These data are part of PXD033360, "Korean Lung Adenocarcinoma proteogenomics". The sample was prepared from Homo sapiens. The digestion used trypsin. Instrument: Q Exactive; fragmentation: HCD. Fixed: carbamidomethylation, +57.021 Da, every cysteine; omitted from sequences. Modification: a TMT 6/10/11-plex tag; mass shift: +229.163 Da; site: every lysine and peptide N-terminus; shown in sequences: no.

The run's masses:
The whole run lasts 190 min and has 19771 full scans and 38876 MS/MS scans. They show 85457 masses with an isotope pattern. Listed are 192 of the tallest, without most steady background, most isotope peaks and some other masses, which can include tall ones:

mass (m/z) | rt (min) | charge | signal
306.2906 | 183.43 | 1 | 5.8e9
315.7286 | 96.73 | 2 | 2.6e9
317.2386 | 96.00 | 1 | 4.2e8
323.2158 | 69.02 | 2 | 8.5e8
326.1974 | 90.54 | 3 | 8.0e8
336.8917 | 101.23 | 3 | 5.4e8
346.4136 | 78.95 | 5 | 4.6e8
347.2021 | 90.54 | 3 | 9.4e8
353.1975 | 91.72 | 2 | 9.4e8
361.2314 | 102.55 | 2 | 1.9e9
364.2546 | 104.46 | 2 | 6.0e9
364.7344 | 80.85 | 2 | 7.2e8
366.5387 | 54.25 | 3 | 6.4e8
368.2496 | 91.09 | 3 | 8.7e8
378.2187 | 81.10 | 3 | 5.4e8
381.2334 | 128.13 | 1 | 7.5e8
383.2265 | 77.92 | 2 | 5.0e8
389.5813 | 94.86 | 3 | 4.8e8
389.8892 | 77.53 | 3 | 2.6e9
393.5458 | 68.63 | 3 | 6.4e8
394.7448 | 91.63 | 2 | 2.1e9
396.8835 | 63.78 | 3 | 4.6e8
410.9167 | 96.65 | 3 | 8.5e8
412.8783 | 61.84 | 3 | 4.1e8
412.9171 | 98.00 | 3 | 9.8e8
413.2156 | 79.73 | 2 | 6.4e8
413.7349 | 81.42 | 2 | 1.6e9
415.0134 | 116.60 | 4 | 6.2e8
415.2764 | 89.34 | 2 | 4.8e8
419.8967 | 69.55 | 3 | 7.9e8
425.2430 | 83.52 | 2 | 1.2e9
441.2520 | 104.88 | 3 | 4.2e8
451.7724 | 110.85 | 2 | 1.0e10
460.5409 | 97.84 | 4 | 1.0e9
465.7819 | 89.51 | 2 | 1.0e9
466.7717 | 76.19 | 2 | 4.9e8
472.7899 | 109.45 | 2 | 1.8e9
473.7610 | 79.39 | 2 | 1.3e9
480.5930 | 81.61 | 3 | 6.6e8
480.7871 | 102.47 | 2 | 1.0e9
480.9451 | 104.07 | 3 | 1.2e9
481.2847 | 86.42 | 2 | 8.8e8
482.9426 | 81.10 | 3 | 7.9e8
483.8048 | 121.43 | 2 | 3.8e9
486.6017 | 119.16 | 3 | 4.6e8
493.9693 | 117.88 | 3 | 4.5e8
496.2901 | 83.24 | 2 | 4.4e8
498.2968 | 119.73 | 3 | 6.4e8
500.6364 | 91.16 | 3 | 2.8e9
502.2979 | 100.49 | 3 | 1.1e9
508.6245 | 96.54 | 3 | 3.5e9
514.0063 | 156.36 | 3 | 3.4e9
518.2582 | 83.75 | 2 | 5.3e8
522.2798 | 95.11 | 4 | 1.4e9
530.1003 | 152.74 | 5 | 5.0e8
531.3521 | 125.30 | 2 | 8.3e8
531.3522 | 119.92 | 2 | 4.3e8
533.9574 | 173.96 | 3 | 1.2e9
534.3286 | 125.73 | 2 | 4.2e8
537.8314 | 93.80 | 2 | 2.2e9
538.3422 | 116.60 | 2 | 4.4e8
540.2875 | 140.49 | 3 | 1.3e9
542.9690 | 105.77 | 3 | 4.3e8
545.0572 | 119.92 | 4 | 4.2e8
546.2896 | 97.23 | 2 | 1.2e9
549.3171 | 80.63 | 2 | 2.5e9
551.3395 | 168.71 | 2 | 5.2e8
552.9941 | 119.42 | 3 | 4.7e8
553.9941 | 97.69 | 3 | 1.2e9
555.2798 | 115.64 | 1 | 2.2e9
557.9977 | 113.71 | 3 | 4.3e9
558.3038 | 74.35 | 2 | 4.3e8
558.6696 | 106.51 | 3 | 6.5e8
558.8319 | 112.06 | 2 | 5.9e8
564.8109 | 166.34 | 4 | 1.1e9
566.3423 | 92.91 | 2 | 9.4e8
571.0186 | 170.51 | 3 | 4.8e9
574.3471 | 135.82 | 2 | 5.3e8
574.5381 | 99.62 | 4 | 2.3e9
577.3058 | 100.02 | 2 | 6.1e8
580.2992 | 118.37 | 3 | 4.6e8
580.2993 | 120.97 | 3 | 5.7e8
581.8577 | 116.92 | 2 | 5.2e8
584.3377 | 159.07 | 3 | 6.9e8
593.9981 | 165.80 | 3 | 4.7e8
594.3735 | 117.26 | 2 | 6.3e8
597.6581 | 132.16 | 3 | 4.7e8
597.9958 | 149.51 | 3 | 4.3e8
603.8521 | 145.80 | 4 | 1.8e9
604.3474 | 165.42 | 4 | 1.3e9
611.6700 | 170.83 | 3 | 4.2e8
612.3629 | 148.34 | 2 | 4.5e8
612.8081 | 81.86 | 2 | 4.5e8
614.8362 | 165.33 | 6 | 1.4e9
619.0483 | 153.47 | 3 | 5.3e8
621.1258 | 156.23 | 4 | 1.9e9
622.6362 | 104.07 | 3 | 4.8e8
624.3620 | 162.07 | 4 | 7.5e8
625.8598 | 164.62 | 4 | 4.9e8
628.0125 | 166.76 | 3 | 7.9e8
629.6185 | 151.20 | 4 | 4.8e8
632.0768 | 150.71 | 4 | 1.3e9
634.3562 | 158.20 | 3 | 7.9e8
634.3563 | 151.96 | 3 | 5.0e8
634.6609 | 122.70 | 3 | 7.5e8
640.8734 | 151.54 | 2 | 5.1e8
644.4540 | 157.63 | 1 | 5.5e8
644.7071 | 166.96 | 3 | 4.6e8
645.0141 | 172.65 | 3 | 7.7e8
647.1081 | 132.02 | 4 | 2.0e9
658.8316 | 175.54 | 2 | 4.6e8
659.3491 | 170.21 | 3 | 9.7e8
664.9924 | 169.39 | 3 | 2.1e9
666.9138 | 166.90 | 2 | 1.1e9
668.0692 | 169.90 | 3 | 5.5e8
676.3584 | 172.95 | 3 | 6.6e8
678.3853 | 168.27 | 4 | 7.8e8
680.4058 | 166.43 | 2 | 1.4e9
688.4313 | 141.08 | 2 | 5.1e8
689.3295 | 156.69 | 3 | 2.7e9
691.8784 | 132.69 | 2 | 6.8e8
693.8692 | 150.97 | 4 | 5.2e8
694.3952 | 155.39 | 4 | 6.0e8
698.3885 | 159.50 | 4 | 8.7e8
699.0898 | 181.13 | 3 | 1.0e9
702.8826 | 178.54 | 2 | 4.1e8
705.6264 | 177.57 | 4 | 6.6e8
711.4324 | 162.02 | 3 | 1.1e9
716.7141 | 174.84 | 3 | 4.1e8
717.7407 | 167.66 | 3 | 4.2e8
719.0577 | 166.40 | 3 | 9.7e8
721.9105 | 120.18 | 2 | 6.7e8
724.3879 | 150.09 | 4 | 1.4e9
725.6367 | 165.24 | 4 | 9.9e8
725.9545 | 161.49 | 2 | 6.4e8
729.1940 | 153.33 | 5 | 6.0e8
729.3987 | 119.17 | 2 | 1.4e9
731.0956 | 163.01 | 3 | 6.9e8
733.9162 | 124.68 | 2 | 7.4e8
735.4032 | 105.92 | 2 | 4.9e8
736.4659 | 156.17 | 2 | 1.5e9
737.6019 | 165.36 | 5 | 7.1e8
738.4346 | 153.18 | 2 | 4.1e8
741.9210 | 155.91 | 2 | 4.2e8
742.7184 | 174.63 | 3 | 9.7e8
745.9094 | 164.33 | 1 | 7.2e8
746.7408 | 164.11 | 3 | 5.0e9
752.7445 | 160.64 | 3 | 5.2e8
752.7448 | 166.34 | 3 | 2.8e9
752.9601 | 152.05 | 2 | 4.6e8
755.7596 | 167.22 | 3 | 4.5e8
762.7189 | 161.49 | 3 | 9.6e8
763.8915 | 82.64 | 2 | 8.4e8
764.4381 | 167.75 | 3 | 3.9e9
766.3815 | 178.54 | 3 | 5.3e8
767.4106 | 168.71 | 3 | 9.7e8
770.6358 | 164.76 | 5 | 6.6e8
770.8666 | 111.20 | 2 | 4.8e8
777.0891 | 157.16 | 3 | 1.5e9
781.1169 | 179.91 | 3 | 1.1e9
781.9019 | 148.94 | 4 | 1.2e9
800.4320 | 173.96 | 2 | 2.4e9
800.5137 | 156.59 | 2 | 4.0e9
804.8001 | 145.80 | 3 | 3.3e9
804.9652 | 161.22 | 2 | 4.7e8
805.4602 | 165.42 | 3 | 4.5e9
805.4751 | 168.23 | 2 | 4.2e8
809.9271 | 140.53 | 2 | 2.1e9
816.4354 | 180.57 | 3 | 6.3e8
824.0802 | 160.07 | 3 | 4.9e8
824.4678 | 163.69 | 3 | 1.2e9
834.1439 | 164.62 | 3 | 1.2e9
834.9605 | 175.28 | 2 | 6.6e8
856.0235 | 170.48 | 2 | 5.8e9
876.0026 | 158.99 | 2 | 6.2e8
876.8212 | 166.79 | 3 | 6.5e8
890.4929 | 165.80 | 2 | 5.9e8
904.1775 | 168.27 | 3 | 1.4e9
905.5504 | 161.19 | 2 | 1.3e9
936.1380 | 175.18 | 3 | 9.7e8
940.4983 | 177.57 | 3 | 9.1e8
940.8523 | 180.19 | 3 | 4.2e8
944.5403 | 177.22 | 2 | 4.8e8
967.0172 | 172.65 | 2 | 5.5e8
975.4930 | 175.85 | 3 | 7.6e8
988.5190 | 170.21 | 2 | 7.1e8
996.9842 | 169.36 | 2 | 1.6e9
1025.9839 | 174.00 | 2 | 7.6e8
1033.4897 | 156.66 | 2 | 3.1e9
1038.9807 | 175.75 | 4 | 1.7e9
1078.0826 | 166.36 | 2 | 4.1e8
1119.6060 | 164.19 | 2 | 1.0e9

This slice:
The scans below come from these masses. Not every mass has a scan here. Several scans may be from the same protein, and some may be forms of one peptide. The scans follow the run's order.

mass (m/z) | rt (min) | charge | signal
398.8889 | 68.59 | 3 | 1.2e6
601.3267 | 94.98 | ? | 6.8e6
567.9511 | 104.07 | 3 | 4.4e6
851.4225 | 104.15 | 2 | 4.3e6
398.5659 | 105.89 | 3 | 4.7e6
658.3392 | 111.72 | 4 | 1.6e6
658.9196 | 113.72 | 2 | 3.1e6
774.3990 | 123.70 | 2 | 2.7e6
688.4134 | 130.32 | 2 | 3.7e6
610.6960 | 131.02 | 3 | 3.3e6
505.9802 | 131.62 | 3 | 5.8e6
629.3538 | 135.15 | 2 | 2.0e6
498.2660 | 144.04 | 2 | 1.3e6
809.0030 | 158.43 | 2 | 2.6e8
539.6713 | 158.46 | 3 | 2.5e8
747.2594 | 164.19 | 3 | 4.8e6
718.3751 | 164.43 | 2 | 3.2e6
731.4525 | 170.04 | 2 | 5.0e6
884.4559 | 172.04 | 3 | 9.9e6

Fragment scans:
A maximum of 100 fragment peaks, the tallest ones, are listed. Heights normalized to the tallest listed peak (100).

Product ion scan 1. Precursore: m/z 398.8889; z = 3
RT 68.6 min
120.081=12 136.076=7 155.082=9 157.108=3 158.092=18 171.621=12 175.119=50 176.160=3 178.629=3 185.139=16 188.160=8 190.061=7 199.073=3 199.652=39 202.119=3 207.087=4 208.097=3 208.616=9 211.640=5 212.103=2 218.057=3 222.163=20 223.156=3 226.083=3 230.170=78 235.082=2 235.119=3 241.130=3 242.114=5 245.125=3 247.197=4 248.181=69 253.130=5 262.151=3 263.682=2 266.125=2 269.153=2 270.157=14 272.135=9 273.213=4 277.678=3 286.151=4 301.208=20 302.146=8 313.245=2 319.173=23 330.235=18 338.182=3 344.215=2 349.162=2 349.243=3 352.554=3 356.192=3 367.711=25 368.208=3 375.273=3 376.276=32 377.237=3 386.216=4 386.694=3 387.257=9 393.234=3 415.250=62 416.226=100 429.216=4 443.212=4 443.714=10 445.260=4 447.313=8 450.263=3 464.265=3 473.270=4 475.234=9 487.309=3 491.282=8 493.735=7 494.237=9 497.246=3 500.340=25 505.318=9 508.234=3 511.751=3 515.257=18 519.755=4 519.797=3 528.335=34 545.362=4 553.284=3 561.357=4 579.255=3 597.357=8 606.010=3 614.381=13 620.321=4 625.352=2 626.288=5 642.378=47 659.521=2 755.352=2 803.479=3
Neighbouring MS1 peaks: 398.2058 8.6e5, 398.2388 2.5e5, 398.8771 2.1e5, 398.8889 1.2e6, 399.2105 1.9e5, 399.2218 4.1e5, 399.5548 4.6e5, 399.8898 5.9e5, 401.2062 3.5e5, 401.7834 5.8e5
Sequence: ANLNHPGSR
Assignment confidence: 0.99
Could also be: n/a
From: Transmembrane channel-like protein 5 (TMC5, Q6UXY8)
Peak labels:
| m/z | ion |
|---|---|
| 175.12 | y1 |
| 262.15 | y2 |
| 319.17 | y3 |
| 416.23 | y4 |
| 208.62 | y4^2 |
| 553.28 | y5 |
| 301.21 | b1 |
| 415.25 | b2 |
| 528.34 | b3 |
| 642.38 | b4 |
| 157.11 | y1-H2O |
| 158.09 | y1-NH3 |
| 245.13 | y2-NH3 |
| 302.15 | y3-NH3 |
| 625.35 | b4-NH3 |
| 273.21 | a1 |
| 387.26 | a2 |
| 500.34 | a3 |
| 614.38 | a4 |
| 242.11 | int. PGS |
| 349.16 | int. NHP |
| 230.17 | whole tag |

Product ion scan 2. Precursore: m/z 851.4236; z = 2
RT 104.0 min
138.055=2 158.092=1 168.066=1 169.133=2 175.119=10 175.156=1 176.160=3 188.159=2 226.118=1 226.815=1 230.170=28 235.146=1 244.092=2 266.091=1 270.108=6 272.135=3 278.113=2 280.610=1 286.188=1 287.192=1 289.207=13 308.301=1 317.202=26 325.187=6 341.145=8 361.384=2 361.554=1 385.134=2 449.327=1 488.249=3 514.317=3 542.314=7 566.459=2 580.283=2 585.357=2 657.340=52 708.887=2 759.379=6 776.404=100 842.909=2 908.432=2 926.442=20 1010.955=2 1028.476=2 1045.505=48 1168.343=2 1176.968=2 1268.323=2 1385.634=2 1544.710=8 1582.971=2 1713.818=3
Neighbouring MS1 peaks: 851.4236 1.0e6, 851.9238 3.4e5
Sequence: SPQDPGDPVQYNR
Assignment confidence: 0.99
Could also be: n/a
From: Melanophilin (MLPH, Q9BV36)
Peak labels:
| m/z | ion |
|---|---|
| 175.12 | y1 |
| 580.28 | y4 |
| 776.40 | y6 |
| 1045.51 | y9 |
| 1385.63 | y12 |
| 317.20 | b1 |
| 542.31 | b3 |
| 657.34 | b4 |
| 926.44 | b7 |
| 158.09 | y1-NH3 |
| 272.14 | y2-NH3 |
| 759.38 | y6-NH3 |
| 1028.48 | y9-NH3 |
| 908.43 | b7-H2O |
| 289.21 | a1 |
| 514.32 | a3 |
| 842.91 | precursor-NH3^2 |
| 226.12 | int. PQ |
| 244.09 | int. QD |
| 270.11 | int. DPG |
| 278.11 | int. YN |
| 325.19 | int. PVQ |
| 341.15 | int. PQD |
| 385.13 | int. DPGD |
| 488.25 | int. PVQY |
| 230.17 | whole tag |

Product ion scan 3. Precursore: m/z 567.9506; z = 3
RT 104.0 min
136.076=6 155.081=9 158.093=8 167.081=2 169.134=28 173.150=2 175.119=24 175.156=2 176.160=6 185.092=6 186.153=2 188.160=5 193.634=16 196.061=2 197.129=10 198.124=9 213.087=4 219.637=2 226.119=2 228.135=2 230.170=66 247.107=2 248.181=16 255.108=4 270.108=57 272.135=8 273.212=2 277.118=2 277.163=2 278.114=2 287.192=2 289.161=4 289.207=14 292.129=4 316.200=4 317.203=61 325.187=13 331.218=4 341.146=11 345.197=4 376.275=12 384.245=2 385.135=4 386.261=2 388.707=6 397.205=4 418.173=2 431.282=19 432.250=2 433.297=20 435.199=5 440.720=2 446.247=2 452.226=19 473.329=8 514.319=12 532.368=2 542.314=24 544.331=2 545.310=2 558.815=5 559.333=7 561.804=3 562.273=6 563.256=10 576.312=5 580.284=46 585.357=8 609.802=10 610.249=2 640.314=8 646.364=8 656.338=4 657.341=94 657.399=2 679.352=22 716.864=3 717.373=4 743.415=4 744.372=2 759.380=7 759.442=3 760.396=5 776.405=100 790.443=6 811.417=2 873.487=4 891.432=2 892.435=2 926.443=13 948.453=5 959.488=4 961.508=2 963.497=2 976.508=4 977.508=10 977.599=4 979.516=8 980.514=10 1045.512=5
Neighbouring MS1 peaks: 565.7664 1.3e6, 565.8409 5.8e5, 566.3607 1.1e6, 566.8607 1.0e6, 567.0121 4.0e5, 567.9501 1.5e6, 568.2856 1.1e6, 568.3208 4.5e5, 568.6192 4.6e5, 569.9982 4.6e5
The same neutral mass as scan 2, at another charge and at about the same time. Shared peaks include that scan's b1, b3, b4, b7, y1, y4, y6 and y9.
Sequence: SPQDPGDPVQYNR
Assignment confidence: 0.99
Could also be: n/a
From: Melanophilin (MLPH, Q9BV36)
Peak labels:
| m/z | ion |
|---|---|
| 175.12 | y1 |
| 289.16 | y2 |
| 452.23 | y3 |
| 580.28 | y4 |
| 679.35 | y5 |
| 776.41 | y6 |
| 388.71 | y6^2 |
| 891.43 | y7 |
| 948.45 | y8 |
| 1045.51 | y9 |
| 317.20 | b1 |
| 542.31 | b3 |
| 657.34 | b4 |
| 811.42 | b6 |
| 926.44 | b7 |
| 158.09 | y1-NH3 |
| 272.14 | y2-NH3 |
| 435.20 | y3-NH3 |
| 563.26 | y4-NH3 |
| 759.38 | y6-NH3 |
| 640.31 | b4-NH3 |
| 289.21 | a1 |
| 386.26 | a2 |
| 514.32 | a3 |
| 562.27 | precursor-NH3^3 |
| 155.08 | int. PG |
| 169.13 | int. PV-CO |
| 185.09 | int. DP-CO |
| 197.13 | int. PV |
| 198.12 | int. PQ-CO |
| 213.09 | int. DP |
| 226.12 | int. PQ |
| 228.14 | int. VQ |
| 270.11 | int. DPG |
| 278.11 | int. YN |
| 292.13 | int. QY |
| 325.19 | int. PVQ |
| 341.15 | int. PQD |
| 385.14 | int. DPGD |
| 610.25 | int. PQDPGD |
| 136.08 | imm. Y |
| 230.17 | whole tag |
| 892.44 | y7 isotope |

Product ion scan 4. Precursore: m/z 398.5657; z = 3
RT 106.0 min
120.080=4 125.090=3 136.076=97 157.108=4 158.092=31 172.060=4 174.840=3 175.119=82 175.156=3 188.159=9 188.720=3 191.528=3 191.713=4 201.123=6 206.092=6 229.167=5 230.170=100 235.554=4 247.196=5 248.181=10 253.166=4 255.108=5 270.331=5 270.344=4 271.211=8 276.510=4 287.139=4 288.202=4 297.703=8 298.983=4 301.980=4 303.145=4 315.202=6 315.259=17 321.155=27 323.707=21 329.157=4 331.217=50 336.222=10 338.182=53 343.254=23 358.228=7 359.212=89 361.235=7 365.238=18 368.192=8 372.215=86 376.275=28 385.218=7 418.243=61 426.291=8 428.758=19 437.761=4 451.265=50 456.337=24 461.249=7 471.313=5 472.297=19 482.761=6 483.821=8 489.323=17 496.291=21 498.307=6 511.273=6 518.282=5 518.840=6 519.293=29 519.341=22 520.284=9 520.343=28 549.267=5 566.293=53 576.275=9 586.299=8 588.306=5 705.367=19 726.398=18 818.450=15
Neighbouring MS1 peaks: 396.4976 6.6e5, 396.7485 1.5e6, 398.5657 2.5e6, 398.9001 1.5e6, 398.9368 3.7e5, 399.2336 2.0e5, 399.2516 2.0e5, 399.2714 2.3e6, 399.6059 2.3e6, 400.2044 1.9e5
Sequence: ELRDIYR
Assignment confidence: 0.85
Could also be: ELRDLYR (prob. 0.10)
From: Ubiquitin-conjugating enzyme E2 Q1 (UBE2Q1, Q7Z7E8) (or a close relative)
Peak labels, taking the likeliest candidate:
| m/z | ion |
|---|---|
| 175.12 | y1 |
| 338.18 | y2 |
| 451.27 | y3 |
| 566.29 | y4 |
| 418.24 | y6^2 |
| 359.21 | b1 |
| 472.30 | b2 |
| 372.22 | b4^2 |
| 428.76 | b5^2 |
| 157.11 | y1-H2O |
| 158.09 | y1-NH3 |
| 321.16 | y2-NH3 |
| 549.27 | y4-NH3 |
| 705.37 | y5-NH3 |
| 818.45 | y6-NH3 |
| 726.40 | b4-NH3 |
| 331.22 | a1 |
| 385.22 | int. LRD |
| 136.08 | imm. Y |
| 230.17 | whole tag |

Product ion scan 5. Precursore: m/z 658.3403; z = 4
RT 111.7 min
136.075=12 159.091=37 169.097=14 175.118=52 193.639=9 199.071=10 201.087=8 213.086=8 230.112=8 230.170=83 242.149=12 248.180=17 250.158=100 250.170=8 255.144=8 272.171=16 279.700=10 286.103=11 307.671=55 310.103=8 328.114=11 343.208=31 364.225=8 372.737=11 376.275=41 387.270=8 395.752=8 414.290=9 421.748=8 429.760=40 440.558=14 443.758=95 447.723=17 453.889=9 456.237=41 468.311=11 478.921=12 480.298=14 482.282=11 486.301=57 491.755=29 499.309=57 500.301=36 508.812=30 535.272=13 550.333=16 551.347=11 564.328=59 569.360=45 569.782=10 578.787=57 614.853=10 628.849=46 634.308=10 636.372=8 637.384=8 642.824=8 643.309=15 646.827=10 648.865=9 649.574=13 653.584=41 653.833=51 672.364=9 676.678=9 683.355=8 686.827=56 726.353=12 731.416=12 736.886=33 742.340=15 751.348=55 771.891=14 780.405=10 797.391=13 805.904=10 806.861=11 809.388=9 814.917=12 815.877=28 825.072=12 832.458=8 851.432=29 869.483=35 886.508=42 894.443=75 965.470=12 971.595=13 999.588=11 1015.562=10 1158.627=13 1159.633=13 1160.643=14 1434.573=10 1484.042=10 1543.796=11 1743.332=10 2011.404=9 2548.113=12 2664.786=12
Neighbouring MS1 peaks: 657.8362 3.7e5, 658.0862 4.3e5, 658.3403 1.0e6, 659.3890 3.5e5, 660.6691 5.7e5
Sequence: RVTWNLQESESSAPAEDRAPR via the M+2 peak
Assignment confidence: 0.99
Could also be: n/a
From: PHD and RING finger domain-containing protein 1 (PHRF1, Q9P1Y6)
Peak labels:
| m/z | ion |
|---|---|
| 175.12 | y1 |
| 272.17 | y2 |
| 343.21 | y3 |
| 499.31 | y4 |
| 250.16 | y4^2 |
| 307.67 | y5^2 |
| 456.24 | y8^2 |
| 491.76 | y9^2 |
| 535.27 | y10^2 |
| 578.79 | y11^2 |
| 643.31 | y12^2 |
| 686.83 | y13^2 |
| 751.35 | y14^2 |
| 193.64 | b1^2 |
| 886.51 | b5 |
| 443.76 | b5^2 |
| 999.59 | b6 |
| 500.30 | b6^2 |
| 564.33 | b7^2 |
| 628.85 | b8^2 |
| 672.36 | b9^2 |
| 736.89 | b10^2 |
| 780.41 | b11^2 |
| 255.14 | y2-NH3 |
| 482.28 | y4-NH3 |
| 726.35 | y6-NH3 |
| 797.39 | y7-NH3 |
| 894.44 | y8-NH3 |
| 447.72 | y8-NH3^2 |
| 965.47 | y9-NH3 |
| 569.78 | y11-H2O^2 |
| 634.31 | y12-H2O^2 |
| 742.34 | y14-H2O^2 |
| 806.86 | y15-NH3^2 |
| 468.31 | b2-NH3 |
| 569.36 | b3-NH3 |
| 869.48 | b5-NH3 |
| 771.89 | b11-NH3^2 |
| 814.92 | b12-H2O^2 |
| 971.60 | a6 |
| 653.58 | precursor-NH3^4 |
| 169.10 | int. AP |
| 201.09 | int. AE |
| 242.15 | int. LQ |
| 159.09 | imm. W |
| 230.17 | whole tag |
| 653.83 | precursor-NH3^4 isotope |

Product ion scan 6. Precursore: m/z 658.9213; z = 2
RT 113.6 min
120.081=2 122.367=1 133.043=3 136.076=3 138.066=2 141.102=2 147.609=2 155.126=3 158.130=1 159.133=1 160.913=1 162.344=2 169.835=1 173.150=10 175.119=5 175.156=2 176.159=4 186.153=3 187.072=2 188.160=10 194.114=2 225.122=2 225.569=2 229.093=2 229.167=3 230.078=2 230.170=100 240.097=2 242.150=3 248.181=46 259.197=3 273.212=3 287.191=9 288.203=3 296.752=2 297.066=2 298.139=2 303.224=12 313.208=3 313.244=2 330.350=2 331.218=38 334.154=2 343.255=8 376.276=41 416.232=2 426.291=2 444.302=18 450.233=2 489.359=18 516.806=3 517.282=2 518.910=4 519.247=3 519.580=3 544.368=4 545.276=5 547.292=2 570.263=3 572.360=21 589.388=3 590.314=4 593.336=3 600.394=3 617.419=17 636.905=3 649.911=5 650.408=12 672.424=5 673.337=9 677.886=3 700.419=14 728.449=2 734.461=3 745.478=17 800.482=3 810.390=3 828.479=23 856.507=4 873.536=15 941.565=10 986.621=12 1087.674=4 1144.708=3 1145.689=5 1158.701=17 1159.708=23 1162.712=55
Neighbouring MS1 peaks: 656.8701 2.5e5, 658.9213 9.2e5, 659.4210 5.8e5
Sequence: TLQQQLK
Assignment confidence: 0.99
Could also be: n/a
From: DNA topoisomerase 1 (TOP1, P11387)
Peak labels:
| m/z | ion |
|---|---|
| 376.28 | y1 |
| 489.36 | y2 |
| 617.42 | y3 |
| 745.48 | y4 |
| 873.54 | y5 |
| 986.62 | y6 |
| 331.22 | b1 |
| 444.30 | b2 |
| 572.36 | b3 |
| 700.42 | b4 |
| 828.48 | b5 |
| 941.57 | b6 |
| 600.39 | y3-NH3 |
| 728.45 | y4-NH3 |
| 856.51 | y5-NH3 |
| 426.29 | b2-H2O |
| 303.22 | a1 |
| 544.37 | a3 |
| 672.42 | a4 |
| 800.48 | a5 |
| 649.91 | precursor-H2O^2 |
| 650.41 | precursor-NH3^2 |
| 230.17 | whole tag |

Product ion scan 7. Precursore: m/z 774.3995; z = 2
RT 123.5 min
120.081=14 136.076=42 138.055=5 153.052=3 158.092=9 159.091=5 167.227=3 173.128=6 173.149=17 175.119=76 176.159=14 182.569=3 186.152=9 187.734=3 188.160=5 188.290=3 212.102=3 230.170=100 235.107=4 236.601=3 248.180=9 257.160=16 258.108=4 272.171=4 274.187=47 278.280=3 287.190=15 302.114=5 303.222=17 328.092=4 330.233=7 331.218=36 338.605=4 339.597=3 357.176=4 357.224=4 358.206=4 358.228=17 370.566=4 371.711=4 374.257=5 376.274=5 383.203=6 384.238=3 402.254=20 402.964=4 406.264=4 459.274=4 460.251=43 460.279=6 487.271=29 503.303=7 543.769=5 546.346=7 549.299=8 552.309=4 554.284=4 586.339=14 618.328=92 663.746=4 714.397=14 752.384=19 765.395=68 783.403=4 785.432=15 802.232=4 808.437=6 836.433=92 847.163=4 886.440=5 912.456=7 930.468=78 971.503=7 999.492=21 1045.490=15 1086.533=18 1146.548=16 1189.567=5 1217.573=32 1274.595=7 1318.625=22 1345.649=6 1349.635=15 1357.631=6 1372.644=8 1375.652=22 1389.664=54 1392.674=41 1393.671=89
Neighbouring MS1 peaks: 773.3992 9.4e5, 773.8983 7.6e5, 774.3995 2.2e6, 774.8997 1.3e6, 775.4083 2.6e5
Sequence: TATDFAYSSTVR
Assignment confidence: 0.99
Could also be: n/a
From: Complement component C8 beta chain (C8B, P07358)
Peak labels:
| m/z | ion |
|---|---|
| 175.12 | y1 |
| 274.19 | y2 |
| 549.30 | y5 |
| 783.40 | y7 |
| 930.47 | y8 |
| 1045.49 | y9 |
| 1146.55 | y10 |
| 1217.57 | y11 |
| 331.22 | b1 |
| 402.25 | b2 |
| 503.30 | b3 |
| 618.33 | b4 |
| 765.40 | b5 |
| 836.43 | b6 |
| 999.49 | b7 |
| 1086.53 | b8 |
| 1274.60 | b10 |
| 158.09 | y1-NH3 |
| 257.16 | y2-NH3 |
| 357.22 | y3-H2O |
| 358.21 | y3-NH3 |
| 383.20 | y7-H2O^2 |
| 912.46 | y8-H2O |
| 384.24 | b2-H2O |
| 303.22 | a1 |
| 374.26 | a2 |
| 808.44 | a6 |
| 971.50 | a7 |
| 235.11 | int. AY |
| 120.08 | imm. F |
| 136.08 | imm. Y |
| 230.17 | whole tag |

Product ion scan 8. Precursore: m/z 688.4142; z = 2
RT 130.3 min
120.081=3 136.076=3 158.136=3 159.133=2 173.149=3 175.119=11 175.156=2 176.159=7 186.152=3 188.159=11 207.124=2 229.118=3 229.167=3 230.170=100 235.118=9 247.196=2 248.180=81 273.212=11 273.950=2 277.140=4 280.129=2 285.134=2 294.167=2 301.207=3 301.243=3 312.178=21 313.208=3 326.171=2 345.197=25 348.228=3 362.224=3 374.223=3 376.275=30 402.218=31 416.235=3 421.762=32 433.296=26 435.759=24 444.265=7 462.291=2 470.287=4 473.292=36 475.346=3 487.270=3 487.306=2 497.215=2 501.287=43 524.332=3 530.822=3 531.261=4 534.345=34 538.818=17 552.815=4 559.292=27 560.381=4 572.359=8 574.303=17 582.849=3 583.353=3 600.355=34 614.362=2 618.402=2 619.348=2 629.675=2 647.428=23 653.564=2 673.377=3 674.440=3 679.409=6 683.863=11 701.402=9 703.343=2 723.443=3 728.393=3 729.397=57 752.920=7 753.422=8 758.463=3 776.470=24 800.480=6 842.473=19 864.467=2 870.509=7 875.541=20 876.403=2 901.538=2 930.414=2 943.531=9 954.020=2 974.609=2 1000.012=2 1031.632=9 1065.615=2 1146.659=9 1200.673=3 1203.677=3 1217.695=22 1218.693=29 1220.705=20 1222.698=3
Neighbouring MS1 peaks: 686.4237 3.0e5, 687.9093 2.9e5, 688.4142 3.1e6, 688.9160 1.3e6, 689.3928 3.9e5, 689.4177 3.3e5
Sequence: DGVVEITGK
Assignment confidence: 0.99
Could also be: n/a
From: Heat shock protein beta-1 (HSPB1, P04792)
Peak labels:
| m/z | ion |
|---|---|
| 376.28 | y1 |
| 433.30 | y2 |
| 534.35 | y3 |
| 647.43 | y4 |
| 776.47 | y5 |
| 875.54 | y6 |
| 974.61 | y7 |
| 1031.63 | y8 |
| 345.20 | b1 |
| 402.22 | b2 |
| 501.29 | b3 |
| 600.36 | b4 |
| 729.40 | b5 |
| 842.47 | b6 |
| 943.53 | b7 |
| 758.46 | y5-H2O |
| 374.22 | a2 |
| 473.29 | a3 |
| 572.36 | a4 |
| 701.40 | a5 |
| 679.41 | precursor-H2O^2 |
| 230.17 | whole tag |

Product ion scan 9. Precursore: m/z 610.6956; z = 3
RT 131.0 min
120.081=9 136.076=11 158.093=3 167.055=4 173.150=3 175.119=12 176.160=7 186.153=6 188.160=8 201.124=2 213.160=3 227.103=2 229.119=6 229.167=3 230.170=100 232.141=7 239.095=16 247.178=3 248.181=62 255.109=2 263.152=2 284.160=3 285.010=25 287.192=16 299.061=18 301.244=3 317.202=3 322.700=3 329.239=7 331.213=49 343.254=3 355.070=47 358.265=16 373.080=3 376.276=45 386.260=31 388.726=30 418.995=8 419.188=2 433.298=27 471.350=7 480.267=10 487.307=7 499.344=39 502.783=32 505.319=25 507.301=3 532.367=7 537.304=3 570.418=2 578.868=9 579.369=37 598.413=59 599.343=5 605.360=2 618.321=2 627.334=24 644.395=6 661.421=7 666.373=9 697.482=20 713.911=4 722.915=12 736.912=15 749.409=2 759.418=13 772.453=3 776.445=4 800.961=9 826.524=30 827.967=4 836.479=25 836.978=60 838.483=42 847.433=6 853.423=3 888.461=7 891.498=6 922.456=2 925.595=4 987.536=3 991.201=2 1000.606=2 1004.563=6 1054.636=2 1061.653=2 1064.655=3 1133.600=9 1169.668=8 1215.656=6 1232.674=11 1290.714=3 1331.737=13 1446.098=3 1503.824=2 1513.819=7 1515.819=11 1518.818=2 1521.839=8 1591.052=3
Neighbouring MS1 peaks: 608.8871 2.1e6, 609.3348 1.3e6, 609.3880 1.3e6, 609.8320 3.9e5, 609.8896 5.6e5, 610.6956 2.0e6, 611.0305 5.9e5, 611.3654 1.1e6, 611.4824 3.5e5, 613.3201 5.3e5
Sequence: GVIVVEVEDREK
Assignment confidence: 0.99
Could also be: n/a
From: Translational activator of cytochrome c oxidase 1 (TACO1, Q9BSH4)
Peak labels:
| m/z | ion |
|---|---|
| 376.28 | y1 |
| 505.32 | y2 |
| 661.42 | y3 |
| 331.21 | y3^2 |
| 776.45 | y4 |
| 388.73 | y4^2 |
| 1004.56 | y6 |
| 502.78 | y6^2 |
| 1133.60 | y7 |
| 1232.67 | y8 |
| 1331.74 | y9 |
| 666.37 | y9^2 |
| 722.92 | y10^2 |
| 772.45 | y11^2 |
| 287.19 | b1 |
| 386.26 | b2 |
| 499.34 | b3 |
| 598.41 | b4 |
| 697.48 | b5 |
| 826.52 | b6 |
| 925.60 | b7 |
| 1054.64 | b8 |
| 1169.67 | b9 |
| 487.31 | y2-H2O |
| 644.40 | y3-NH3 |
| 322.70 | y3-NH3^2 |
| 759.42 | y4-NH3 |
| 888.46 | y5-NH3 |
| 987.54 | y6-NH3 |
| 713.91 | y10-H2O^2 |
| 358.27 | a2 |
| 471.35 | a3 |
| 570.42 | a4 |
| 201.12 | int. VE-CO |
| 213.16 | int. VI |
| 229.12 | int. VE |
| 230.17 | whole tag |

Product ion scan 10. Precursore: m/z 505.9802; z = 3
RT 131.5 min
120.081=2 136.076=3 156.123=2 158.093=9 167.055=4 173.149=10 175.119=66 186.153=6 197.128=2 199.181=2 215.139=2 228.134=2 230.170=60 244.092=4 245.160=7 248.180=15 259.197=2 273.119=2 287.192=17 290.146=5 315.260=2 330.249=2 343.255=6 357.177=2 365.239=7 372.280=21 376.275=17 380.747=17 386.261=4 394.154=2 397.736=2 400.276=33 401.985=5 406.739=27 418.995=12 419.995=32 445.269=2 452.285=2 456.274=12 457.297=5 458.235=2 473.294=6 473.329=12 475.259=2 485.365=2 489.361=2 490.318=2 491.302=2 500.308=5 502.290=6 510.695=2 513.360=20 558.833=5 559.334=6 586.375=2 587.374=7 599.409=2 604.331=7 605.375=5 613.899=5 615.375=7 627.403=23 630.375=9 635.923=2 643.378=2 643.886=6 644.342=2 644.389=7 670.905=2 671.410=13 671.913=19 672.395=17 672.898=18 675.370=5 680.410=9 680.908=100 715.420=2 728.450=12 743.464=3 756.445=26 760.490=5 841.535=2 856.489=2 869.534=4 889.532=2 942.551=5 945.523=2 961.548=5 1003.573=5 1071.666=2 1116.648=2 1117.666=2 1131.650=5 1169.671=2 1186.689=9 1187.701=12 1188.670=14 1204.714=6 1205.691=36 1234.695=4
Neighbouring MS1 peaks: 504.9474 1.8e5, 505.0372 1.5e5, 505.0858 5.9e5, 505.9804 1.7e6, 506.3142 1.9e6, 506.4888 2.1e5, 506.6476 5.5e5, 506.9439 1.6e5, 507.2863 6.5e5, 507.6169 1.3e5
Sequence: GILNEIKDR
Assignment confidence: 0.99
Could also be: n/a
From: Complement component C8 beta chain (C8B, P07358)
Peak labels:
| m/z | ion |
|---|---|
| 175.12 | y1 |
| 290.15 | y2 |
| 760.49 | y4 |
| 380.75 | y4^2 |
| 889.53 | y5 |
| 445.27 | y5^2 |
| 1003.57 | y6 |
| 502.29 | y6^2 |
| 1116.65 | y7 |
| 558.83 | y7^2 |
| 615.38 | y8^2 |
| 287.19 | b1 |
| 400.28 | b2 |
| 513.36 | b3 |
| 627.40 | b4 |
| 756.45 | b5 |
| 869.53 | b6 |
| 613.90 | b7^2 |
| 671.41 | b8^2 |
| 158.09 | y1-NH3 |
| 273.12 | y2-NH3 |
| 630.38 | y3-NH3 |
| 743.46 | y4-NH3 |
| 259.20 | a1 |
| 372.28 | a2 |
| 485.37 | a3 |
| 599.41 | a4 |
| 728.45 | a5 |
| 841.54 | a6 |
| 500.31 | precursor-NH3^3 |
| 357.18 | int. LNE |
| 586.38 | int. IKD |
| 715.42 | int. EIKD |
| 230.17 | whole tag |
| 559.33 | y7^2 isotope |
| 671.91 | b8^2 isotope |

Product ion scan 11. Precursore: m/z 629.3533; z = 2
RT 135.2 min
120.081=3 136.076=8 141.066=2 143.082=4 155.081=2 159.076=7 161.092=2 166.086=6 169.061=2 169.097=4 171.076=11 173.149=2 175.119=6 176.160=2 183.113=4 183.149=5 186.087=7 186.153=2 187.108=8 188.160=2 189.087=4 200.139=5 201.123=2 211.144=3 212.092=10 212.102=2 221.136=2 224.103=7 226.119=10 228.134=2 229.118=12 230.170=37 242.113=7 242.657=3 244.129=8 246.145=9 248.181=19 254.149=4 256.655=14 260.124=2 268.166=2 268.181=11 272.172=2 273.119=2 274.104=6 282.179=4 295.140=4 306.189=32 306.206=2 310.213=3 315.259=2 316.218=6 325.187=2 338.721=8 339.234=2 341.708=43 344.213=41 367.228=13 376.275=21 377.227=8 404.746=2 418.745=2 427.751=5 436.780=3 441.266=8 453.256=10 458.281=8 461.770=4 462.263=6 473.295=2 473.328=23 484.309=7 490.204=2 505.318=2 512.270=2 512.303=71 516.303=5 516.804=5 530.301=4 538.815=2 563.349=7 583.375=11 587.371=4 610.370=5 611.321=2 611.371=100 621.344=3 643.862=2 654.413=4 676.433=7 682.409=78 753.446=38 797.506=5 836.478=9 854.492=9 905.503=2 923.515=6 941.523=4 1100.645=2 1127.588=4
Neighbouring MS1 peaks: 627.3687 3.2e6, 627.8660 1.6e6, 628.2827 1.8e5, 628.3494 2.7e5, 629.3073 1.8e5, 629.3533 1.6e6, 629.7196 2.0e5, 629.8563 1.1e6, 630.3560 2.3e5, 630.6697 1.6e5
Sequence: NPAVAATSANL
Assignment confidence: 0.99
Could also be: n/a
From: Mucin-1 (MUC1, P15941)
Peak labels:
| m/z | ion |
|---|---|
| 246.15 | y2 |
| 344.21 | b1 |
| 441.27 | b2 |
| 512.30 | b3 |
| 611.37 | b4 |
| 682.41 | b5 |
| 753.45 | b6 |
| 854.49 | b7 |
| 941.52 | b8 |
| 228.13 | y2-H2O |
| 229.12 | y2-NH3 |
| 836.48 | b7-H2O |
| 923.52 | b8-H2O |
| 316.22 | a1 |
| 484.31 | a3 |
| 583.38 | a4 |
| 654.41 | a5 |
| 141.07 | int. SA-H2O |
| 143.08 | int. AA |
| 159.08 | int. SA |
| 161.09 | int. TS-CO |
| 169.10 | int. PA |
| 171.08 | int. TS-H2O |
| 186.09 | int. AN |
| 189.09 | int. TS |
| 226.12 | int. AAT-H2O |
| 242.11 | int. ATS-H2O |
| 244.13 | int. AAT |
| 260.12 | int. ATS |
| 268.17 | int. PAV |
| 273.12 | int. SAN |
| 230.17 | whole tag |

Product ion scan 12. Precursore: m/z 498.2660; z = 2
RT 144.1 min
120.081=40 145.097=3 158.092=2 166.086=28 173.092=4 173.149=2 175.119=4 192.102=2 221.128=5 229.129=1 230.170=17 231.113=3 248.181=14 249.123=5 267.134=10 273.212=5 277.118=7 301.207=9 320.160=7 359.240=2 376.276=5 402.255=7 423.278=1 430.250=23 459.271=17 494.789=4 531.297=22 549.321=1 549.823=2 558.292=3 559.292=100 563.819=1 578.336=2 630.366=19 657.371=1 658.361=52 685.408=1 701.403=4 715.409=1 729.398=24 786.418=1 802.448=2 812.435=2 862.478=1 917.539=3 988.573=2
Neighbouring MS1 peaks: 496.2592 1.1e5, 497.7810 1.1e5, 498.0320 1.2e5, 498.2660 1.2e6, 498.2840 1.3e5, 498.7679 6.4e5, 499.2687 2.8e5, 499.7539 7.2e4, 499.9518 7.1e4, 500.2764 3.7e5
Sequence: AEEVATF
Assignment confidence: 0.99
Could also be: n/a
From: DNA topoisomerase 1 (TOP1, P11387) (or a close relative)
Peak labels:
| m/z | ion |
|---|---|
| 166.09 | y1 |
| 267.13 | y2 |
| 301.21 | b1 |
| 430.25 | b2 |
| 559.29 | b3 |
| 658.36 | b4 |
| 729.40 | b5 |
| 249.12 | y2-H2O |
| 320.16 | y3-H2O |
| 812.44 | b6-H2O |
| 273.21 | a1 |
| 402.26 | a2 |
| 531.30 | a3 |
| 630.37 | a4 |
| 701.40 | a5 |
| 145.10 | int. AT-CO |
| 173.09 | int. AT |
| 120.08 | imm. F |
| 230.17 | whole tag |

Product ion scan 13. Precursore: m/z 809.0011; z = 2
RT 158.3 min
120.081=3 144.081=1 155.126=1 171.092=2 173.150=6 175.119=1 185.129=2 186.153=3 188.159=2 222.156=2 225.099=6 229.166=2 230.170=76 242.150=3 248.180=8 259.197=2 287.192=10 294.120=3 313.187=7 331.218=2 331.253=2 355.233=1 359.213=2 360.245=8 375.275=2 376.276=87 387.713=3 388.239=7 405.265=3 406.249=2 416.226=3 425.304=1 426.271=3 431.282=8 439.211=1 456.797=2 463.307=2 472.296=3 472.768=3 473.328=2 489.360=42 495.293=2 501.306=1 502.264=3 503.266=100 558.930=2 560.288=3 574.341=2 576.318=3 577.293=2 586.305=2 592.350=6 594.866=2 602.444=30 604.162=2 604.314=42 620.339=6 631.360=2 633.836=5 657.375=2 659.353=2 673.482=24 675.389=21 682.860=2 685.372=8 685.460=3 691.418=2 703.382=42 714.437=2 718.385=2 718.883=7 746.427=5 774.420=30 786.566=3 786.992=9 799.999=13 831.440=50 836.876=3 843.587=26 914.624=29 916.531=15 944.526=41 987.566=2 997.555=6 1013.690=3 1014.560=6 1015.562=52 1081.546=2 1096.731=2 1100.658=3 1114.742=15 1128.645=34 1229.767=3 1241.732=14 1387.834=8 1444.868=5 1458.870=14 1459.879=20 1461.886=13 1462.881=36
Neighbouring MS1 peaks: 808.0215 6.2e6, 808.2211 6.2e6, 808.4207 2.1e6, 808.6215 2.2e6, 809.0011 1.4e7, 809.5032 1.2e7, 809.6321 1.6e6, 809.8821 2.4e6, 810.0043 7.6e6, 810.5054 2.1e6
Sequence: GTDTVAGLALIK
Assignment confidence: 0.99
Could also be: n/a
From: Nicotinamide phosphoribosyltransferase (NAMPT, P43490)
Peak labels:
| m/z | ion |
|---|---|
| 376.28 | y1 |
| 489.36 | y2 |
| 602.44 | y3 |
| 673.48 | y4 |
| 786.57 | y5 |
| 843.59 | y6 |
| 914.62 | y7 |
| 1013.69 | y8 |
| 1114.74 | y9 |
| 1229.77 | y10 |
| 287.19 | b1 |
| 388.24 | b2 |
| 503.27 | b3 |
| 604.31 | b4 |
| 703.38 | b5 |
| 774.42 | b6 |
| 831.44 | b7 |
| 944.53 | b8 |
| 1015.56 | b9 |
| 1128.65 | b10 |
| 1241.73 | b11 |
| 1096.73 | y9-H2O |
| 586.31 | b4-H2O |
| 685.37 | b5-H2O |
| 997.56 | b9-H2O |
| 259.20 | a1 |
| 360.25 | a2 |
| 576.32 | a4 |
| 675.39 | a5 |
| 746.43 | a6 |
| 916.53 | a8 |
| 987.57 | a9 |
| 1100.66 | a10 |
| 800.00 | precursor-H2O^2 |
| 185.13 | int. LA |
| 242.15 | int. AGL |
| 313.19 | int. AGLA |
| 355.23 | int. GLAL |
| 230.17 | whole tag |

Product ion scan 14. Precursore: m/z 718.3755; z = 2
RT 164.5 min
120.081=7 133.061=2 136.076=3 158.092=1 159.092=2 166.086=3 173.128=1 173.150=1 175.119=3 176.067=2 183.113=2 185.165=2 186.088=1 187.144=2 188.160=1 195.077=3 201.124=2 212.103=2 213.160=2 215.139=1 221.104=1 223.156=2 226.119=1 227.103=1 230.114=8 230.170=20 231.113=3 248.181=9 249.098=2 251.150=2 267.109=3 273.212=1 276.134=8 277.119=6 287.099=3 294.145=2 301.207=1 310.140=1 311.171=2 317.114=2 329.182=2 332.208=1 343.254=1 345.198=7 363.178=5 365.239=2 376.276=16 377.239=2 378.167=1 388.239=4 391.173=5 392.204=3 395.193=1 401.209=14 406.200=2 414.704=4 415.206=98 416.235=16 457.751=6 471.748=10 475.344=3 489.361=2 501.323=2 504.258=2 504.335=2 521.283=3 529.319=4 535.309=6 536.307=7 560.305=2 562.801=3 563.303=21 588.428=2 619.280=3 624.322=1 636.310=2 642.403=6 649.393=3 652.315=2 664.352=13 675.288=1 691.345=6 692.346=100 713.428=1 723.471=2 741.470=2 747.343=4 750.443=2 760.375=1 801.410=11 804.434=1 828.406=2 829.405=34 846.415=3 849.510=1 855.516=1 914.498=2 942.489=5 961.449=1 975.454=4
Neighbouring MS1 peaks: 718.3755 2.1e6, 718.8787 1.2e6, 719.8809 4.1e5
Sequence: DAFEHIVTQF
Assignment confidence: 0.99
Could also be: n/a
From: Nicotinamide phosphoribosyltransferase (NAMPT, P43490)
Peak labels:
| m/z | ion |
|---|---|
| 166.09 | y1 |
| 294.15 | y2 |
| 395.19 | y3 |
| 345.20 | b1 |
| 416.24 | b2 |
| 563.30 | b3 |
| 692.35 | b4 |
| 829.41 | b5 |
| 415.21 | b5^2 |
| 942.49 | b6 |
| 471.75 | b6^2 |
| 521.28 | b7^2 |
| 276.13 | y2-H2O |
| 277.12 | y2-NH3 |
| 378.17 | y3-NH3 |
| 406.20 | b5-H2O^2 |
| 562.80 | b8-H2O^2 |
| 388.24 | a2 |
| 535.31 | a3 |
| 664.35 | a4 |
| 801.41 | a5 |
| 914.50 | a6 |
| 173.13 | int. VT-CO |
| 183.11 | int. VT-H2O |
| 185.17 | int. IV-CO |
| 201.12 | int. VT |
| 212.10 | int. TQ-H2O |
| 213.16 | int. IV |
| 223.16 | int. HI-CO |
| 230.11 | int. TQ |
| 249.10 | int. EH-H2O |
| 251.15 | int. HI |
| 267.11 | int. EH |
| 311.17 | int. VTQ-H2O |
| 329.18 | int. VTQ |
| 120.08 | imm. F |
| 230.17 | whole tag |

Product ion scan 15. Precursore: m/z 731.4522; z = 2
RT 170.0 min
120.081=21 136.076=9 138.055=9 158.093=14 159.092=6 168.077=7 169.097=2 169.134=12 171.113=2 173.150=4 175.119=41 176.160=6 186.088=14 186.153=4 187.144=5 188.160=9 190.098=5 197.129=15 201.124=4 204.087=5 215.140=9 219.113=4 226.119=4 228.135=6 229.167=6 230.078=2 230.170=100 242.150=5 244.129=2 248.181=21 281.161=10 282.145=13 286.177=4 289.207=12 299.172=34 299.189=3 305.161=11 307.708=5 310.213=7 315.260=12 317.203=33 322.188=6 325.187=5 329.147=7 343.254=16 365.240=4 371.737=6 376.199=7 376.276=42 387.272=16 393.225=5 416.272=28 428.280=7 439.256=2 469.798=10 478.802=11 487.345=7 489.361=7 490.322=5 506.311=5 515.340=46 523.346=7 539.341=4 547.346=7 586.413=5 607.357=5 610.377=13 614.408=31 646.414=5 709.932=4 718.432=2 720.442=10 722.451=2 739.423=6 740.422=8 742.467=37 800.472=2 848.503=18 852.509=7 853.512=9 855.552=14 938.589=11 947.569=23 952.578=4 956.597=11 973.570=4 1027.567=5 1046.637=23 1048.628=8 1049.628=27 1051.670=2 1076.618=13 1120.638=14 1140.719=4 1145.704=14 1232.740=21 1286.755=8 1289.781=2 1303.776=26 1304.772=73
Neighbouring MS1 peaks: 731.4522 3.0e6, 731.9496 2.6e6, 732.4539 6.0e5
Sequence: SVVVQLTLAFR
Assignment confidence: 0.99
Could also be: n/a
From: Mucin-1 (MUC1, P15941)
Peak labels:
| m/z | ion |
|---|---|
| 175.12 | y1 |
| 322.19 | y2 |
| 393.23 | y3 |
| 506.31 | y4 |
| 607.36 | y5 |
| 720.44 | y6 |
| 848.50 | y7 |
| 947.57 | y8 |
| 1046.64 | y9 |
| 1145.70 | y10 |
| 317.20 | b1 |
| 416.27 | b2 |
| 515.34 | b3 |
| 614.41 | b4 |
| 742.47 | b5 |
| 855.55 | b6 |
| 956.60 | b7 |
| 1140.72 | b9 |
| 158.09 | y1-NH3 |
| 305.16 | y2-NH3 |
| 376.20 | y3-NH3 |
| 938.59 | b7-H2O |
| 1051.67 | b8-H2O |
| 289.21 | a1 |
| 487.35 | a3 |
| 586.41 | a4 |
| 722.45 | precursor-H2O^2 |
| 286.18 | int. TLA |
| 120.08 | imm. F |
| 230.17 | whole tag |

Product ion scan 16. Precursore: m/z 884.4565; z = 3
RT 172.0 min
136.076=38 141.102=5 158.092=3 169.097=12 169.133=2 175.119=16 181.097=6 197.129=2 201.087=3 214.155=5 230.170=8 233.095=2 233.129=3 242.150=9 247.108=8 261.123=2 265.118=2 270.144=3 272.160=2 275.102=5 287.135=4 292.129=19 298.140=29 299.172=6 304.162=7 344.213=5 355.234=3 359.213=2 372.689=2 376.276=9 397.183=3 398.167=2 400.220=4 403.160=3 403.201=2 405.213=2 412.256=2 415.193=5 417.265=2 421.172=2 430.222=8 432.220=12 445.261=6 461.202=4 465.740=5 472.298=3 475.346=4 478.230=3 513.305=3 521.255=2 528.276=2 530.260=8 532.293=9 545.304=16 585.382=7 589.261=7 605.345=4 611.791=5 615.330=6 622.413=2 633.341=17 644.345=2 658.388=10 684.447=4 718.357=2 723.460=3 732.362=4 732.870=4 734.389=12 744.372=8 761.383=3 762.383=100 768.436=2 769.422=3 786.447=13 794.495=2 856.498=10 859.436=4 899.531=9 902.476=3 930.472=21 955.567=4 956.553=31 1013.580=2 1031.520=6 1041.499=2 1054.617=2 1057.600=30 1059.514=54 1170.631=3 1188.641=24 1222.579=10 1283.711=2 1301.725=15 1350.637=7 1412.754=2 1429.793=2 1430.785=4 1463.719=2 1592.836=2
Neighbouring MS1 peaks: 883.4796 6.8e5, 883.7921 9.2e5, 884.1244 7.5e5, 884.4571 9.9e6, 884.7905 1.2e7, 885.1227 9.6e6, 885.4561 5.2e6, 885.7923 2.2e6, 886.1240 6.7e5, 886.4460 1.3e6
Sequence: NTSTEPAEYQLMTGLQILQER
Assignment confidence: 0.99
Could also be: n/a
From: Translation initiation factor IF-3, mitochondrial (MTIF3, Q9H2K0)
Peak labels:
| m/z | ion |
|---|---|
| 175.12 | y1 |
| 304.16 | y2 |
| 432.22 | y3 |
| 545.30 | y4 |
| 658.39 | y5 |
| 786.45 | y6 |
| 899.53 | y7 |
| 956.55 | y8 |
| 1057.60 | y9 |
| 1188.64 | y10 |
| 1301.73 | y11 |
| 1429.79 | y12 |
| 1592.84 | y13 |
| 344.21 | b1 |
| 445.26 | b2 |
| 532.29 | b3 |
| 633.34 | b4 |
| 762.38 | b5 |
| 859.44 | b6 |
| 930.47 | b7 |
| 1059.51 | b8 |
| 1222.58 | b9 |
| 1350.64 | b10 |
| 1463.72 | b11 |
| 158.09 | y1-NH3 |
| 287.14 | y2-NH3 |
| 415.19 | y3-NH3 |
| 528.28 | y4-NH3 |
| 768.44 | y6-H2O |
| 769.42 | y6-NH3 |
| 1170.63 | y10-H2O |
| 1283.71 | y11-H2O |
| 1412.75 | y12-NH3 |
| 615.33 | b4-H2O |
| 744.37 | b5-H2O |
| 1041.50 | b8-H2O |
| 417.27 | a2 |
| 605.35 | a4 |
| 734.39 | a5 |
| 902.48 | a7 |
| 1031.52 | a8 |
| 141.10 | int. PA-CO |
| 169.10 | int. PA |
| 201.09 | int. AE |
| 214.16 | int. QL-CO |
| 233.10 | int. MT |
| 242.15 | int. QL |
| 272.16 | int. TGL |
| 292.13 | int. YQ |
| 298.14 | int. EPA |
| 299.17 | int. GLQ |
| 355.23 | int. LQI |
| 400.22 | int. TGLQ |
| 403.16 | int. EYQ-H2O |
| 403.20 | int. LMTG |
| 405.21 | int. YQL |
| 412.26 | int. GLQI |
| 421.17 | int. EYQ |
| 461.20 | int. PAEY |
| 589.26 | int. PAEYQ |
| 136.08 | imm. Y |
| 230.17 | whole tag |

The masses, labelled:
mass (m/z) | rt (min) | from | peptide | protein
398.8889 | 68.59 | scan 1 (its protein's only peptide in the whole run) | ANLNHPGSR | TMC5 (rests on one peptide)
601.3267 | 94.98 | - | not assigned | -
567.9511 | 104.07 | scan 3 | SPQDPGDPVQYNR | MLPH
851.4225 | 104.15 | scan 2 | SPQDPGDPVQYNR | MLPH
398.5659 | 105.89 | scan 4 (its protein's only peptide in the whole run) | ELRDIYR | UBE2Q1 (or a close relative) (rests on one peptide)
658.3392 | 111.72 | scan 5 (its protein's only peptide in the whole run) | RVTWNLQESESSAPAEDRAPR via the M+2 peak | PHRF1 (rests on one peptide)
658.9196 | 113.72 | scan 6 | TLQQQLK | TOP1
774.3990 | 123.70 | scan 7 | TATDFAYSSTVR | C8B
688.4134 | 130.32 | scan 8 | DGVVEITGK | HSPB1
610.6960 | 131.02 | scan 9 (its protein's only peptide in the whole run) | GVIVVEVEDREK | TACO1 (rests on one peptide)
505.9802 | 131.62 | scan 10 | GILNEIKDR | C8B
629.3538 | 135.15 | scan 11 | NPAVAATSANL | MUC1
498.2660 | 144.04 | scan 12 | AEEVATF | TOP1 (or a close relative)
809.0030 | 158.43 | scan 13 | GTDTVAGLALIK | NAMPT
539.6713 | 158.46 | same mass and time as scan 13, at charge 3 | GTDTVAGLALIK | NAMPT
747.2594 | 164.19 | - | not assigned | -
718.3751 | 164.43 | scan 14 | DAFEHIVTQF | NAMPT
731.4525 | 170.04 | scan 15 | SVVVQLTLAFR | MUC1
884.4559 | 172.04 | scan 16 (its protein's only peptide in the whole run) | NTSTEPAEYQLMTGLQILQER | MTIF3 (rests on one peptide)

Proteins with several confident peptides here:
- Scans 6 and 12: 2 peptides of DNA topoisomerase 1 (TOP1, P11387). These scans cover residues 253-259 and 597-603 of its 765 residues. 1 of the peptides could also come from a close relative.
- Scans 7 and 10: 2 peptides of Complement component C8 beta chain (C8B, P07358). These scans cover residues 405-413 and 475-486 of its 591 residues.
- Scans 11 and 15: 2 peptides of Mucin-1 (MUC1, P15941). These scans cover residues 1098-1108 and 1245-1255 of its 1255 residues.
- Scans 13 and 14: 2 peptides of Nicotinamide phosphoribosyltransferase (NAMPT, P43490). These scans cover residues 217-228 and 260-269 of its 491 residues.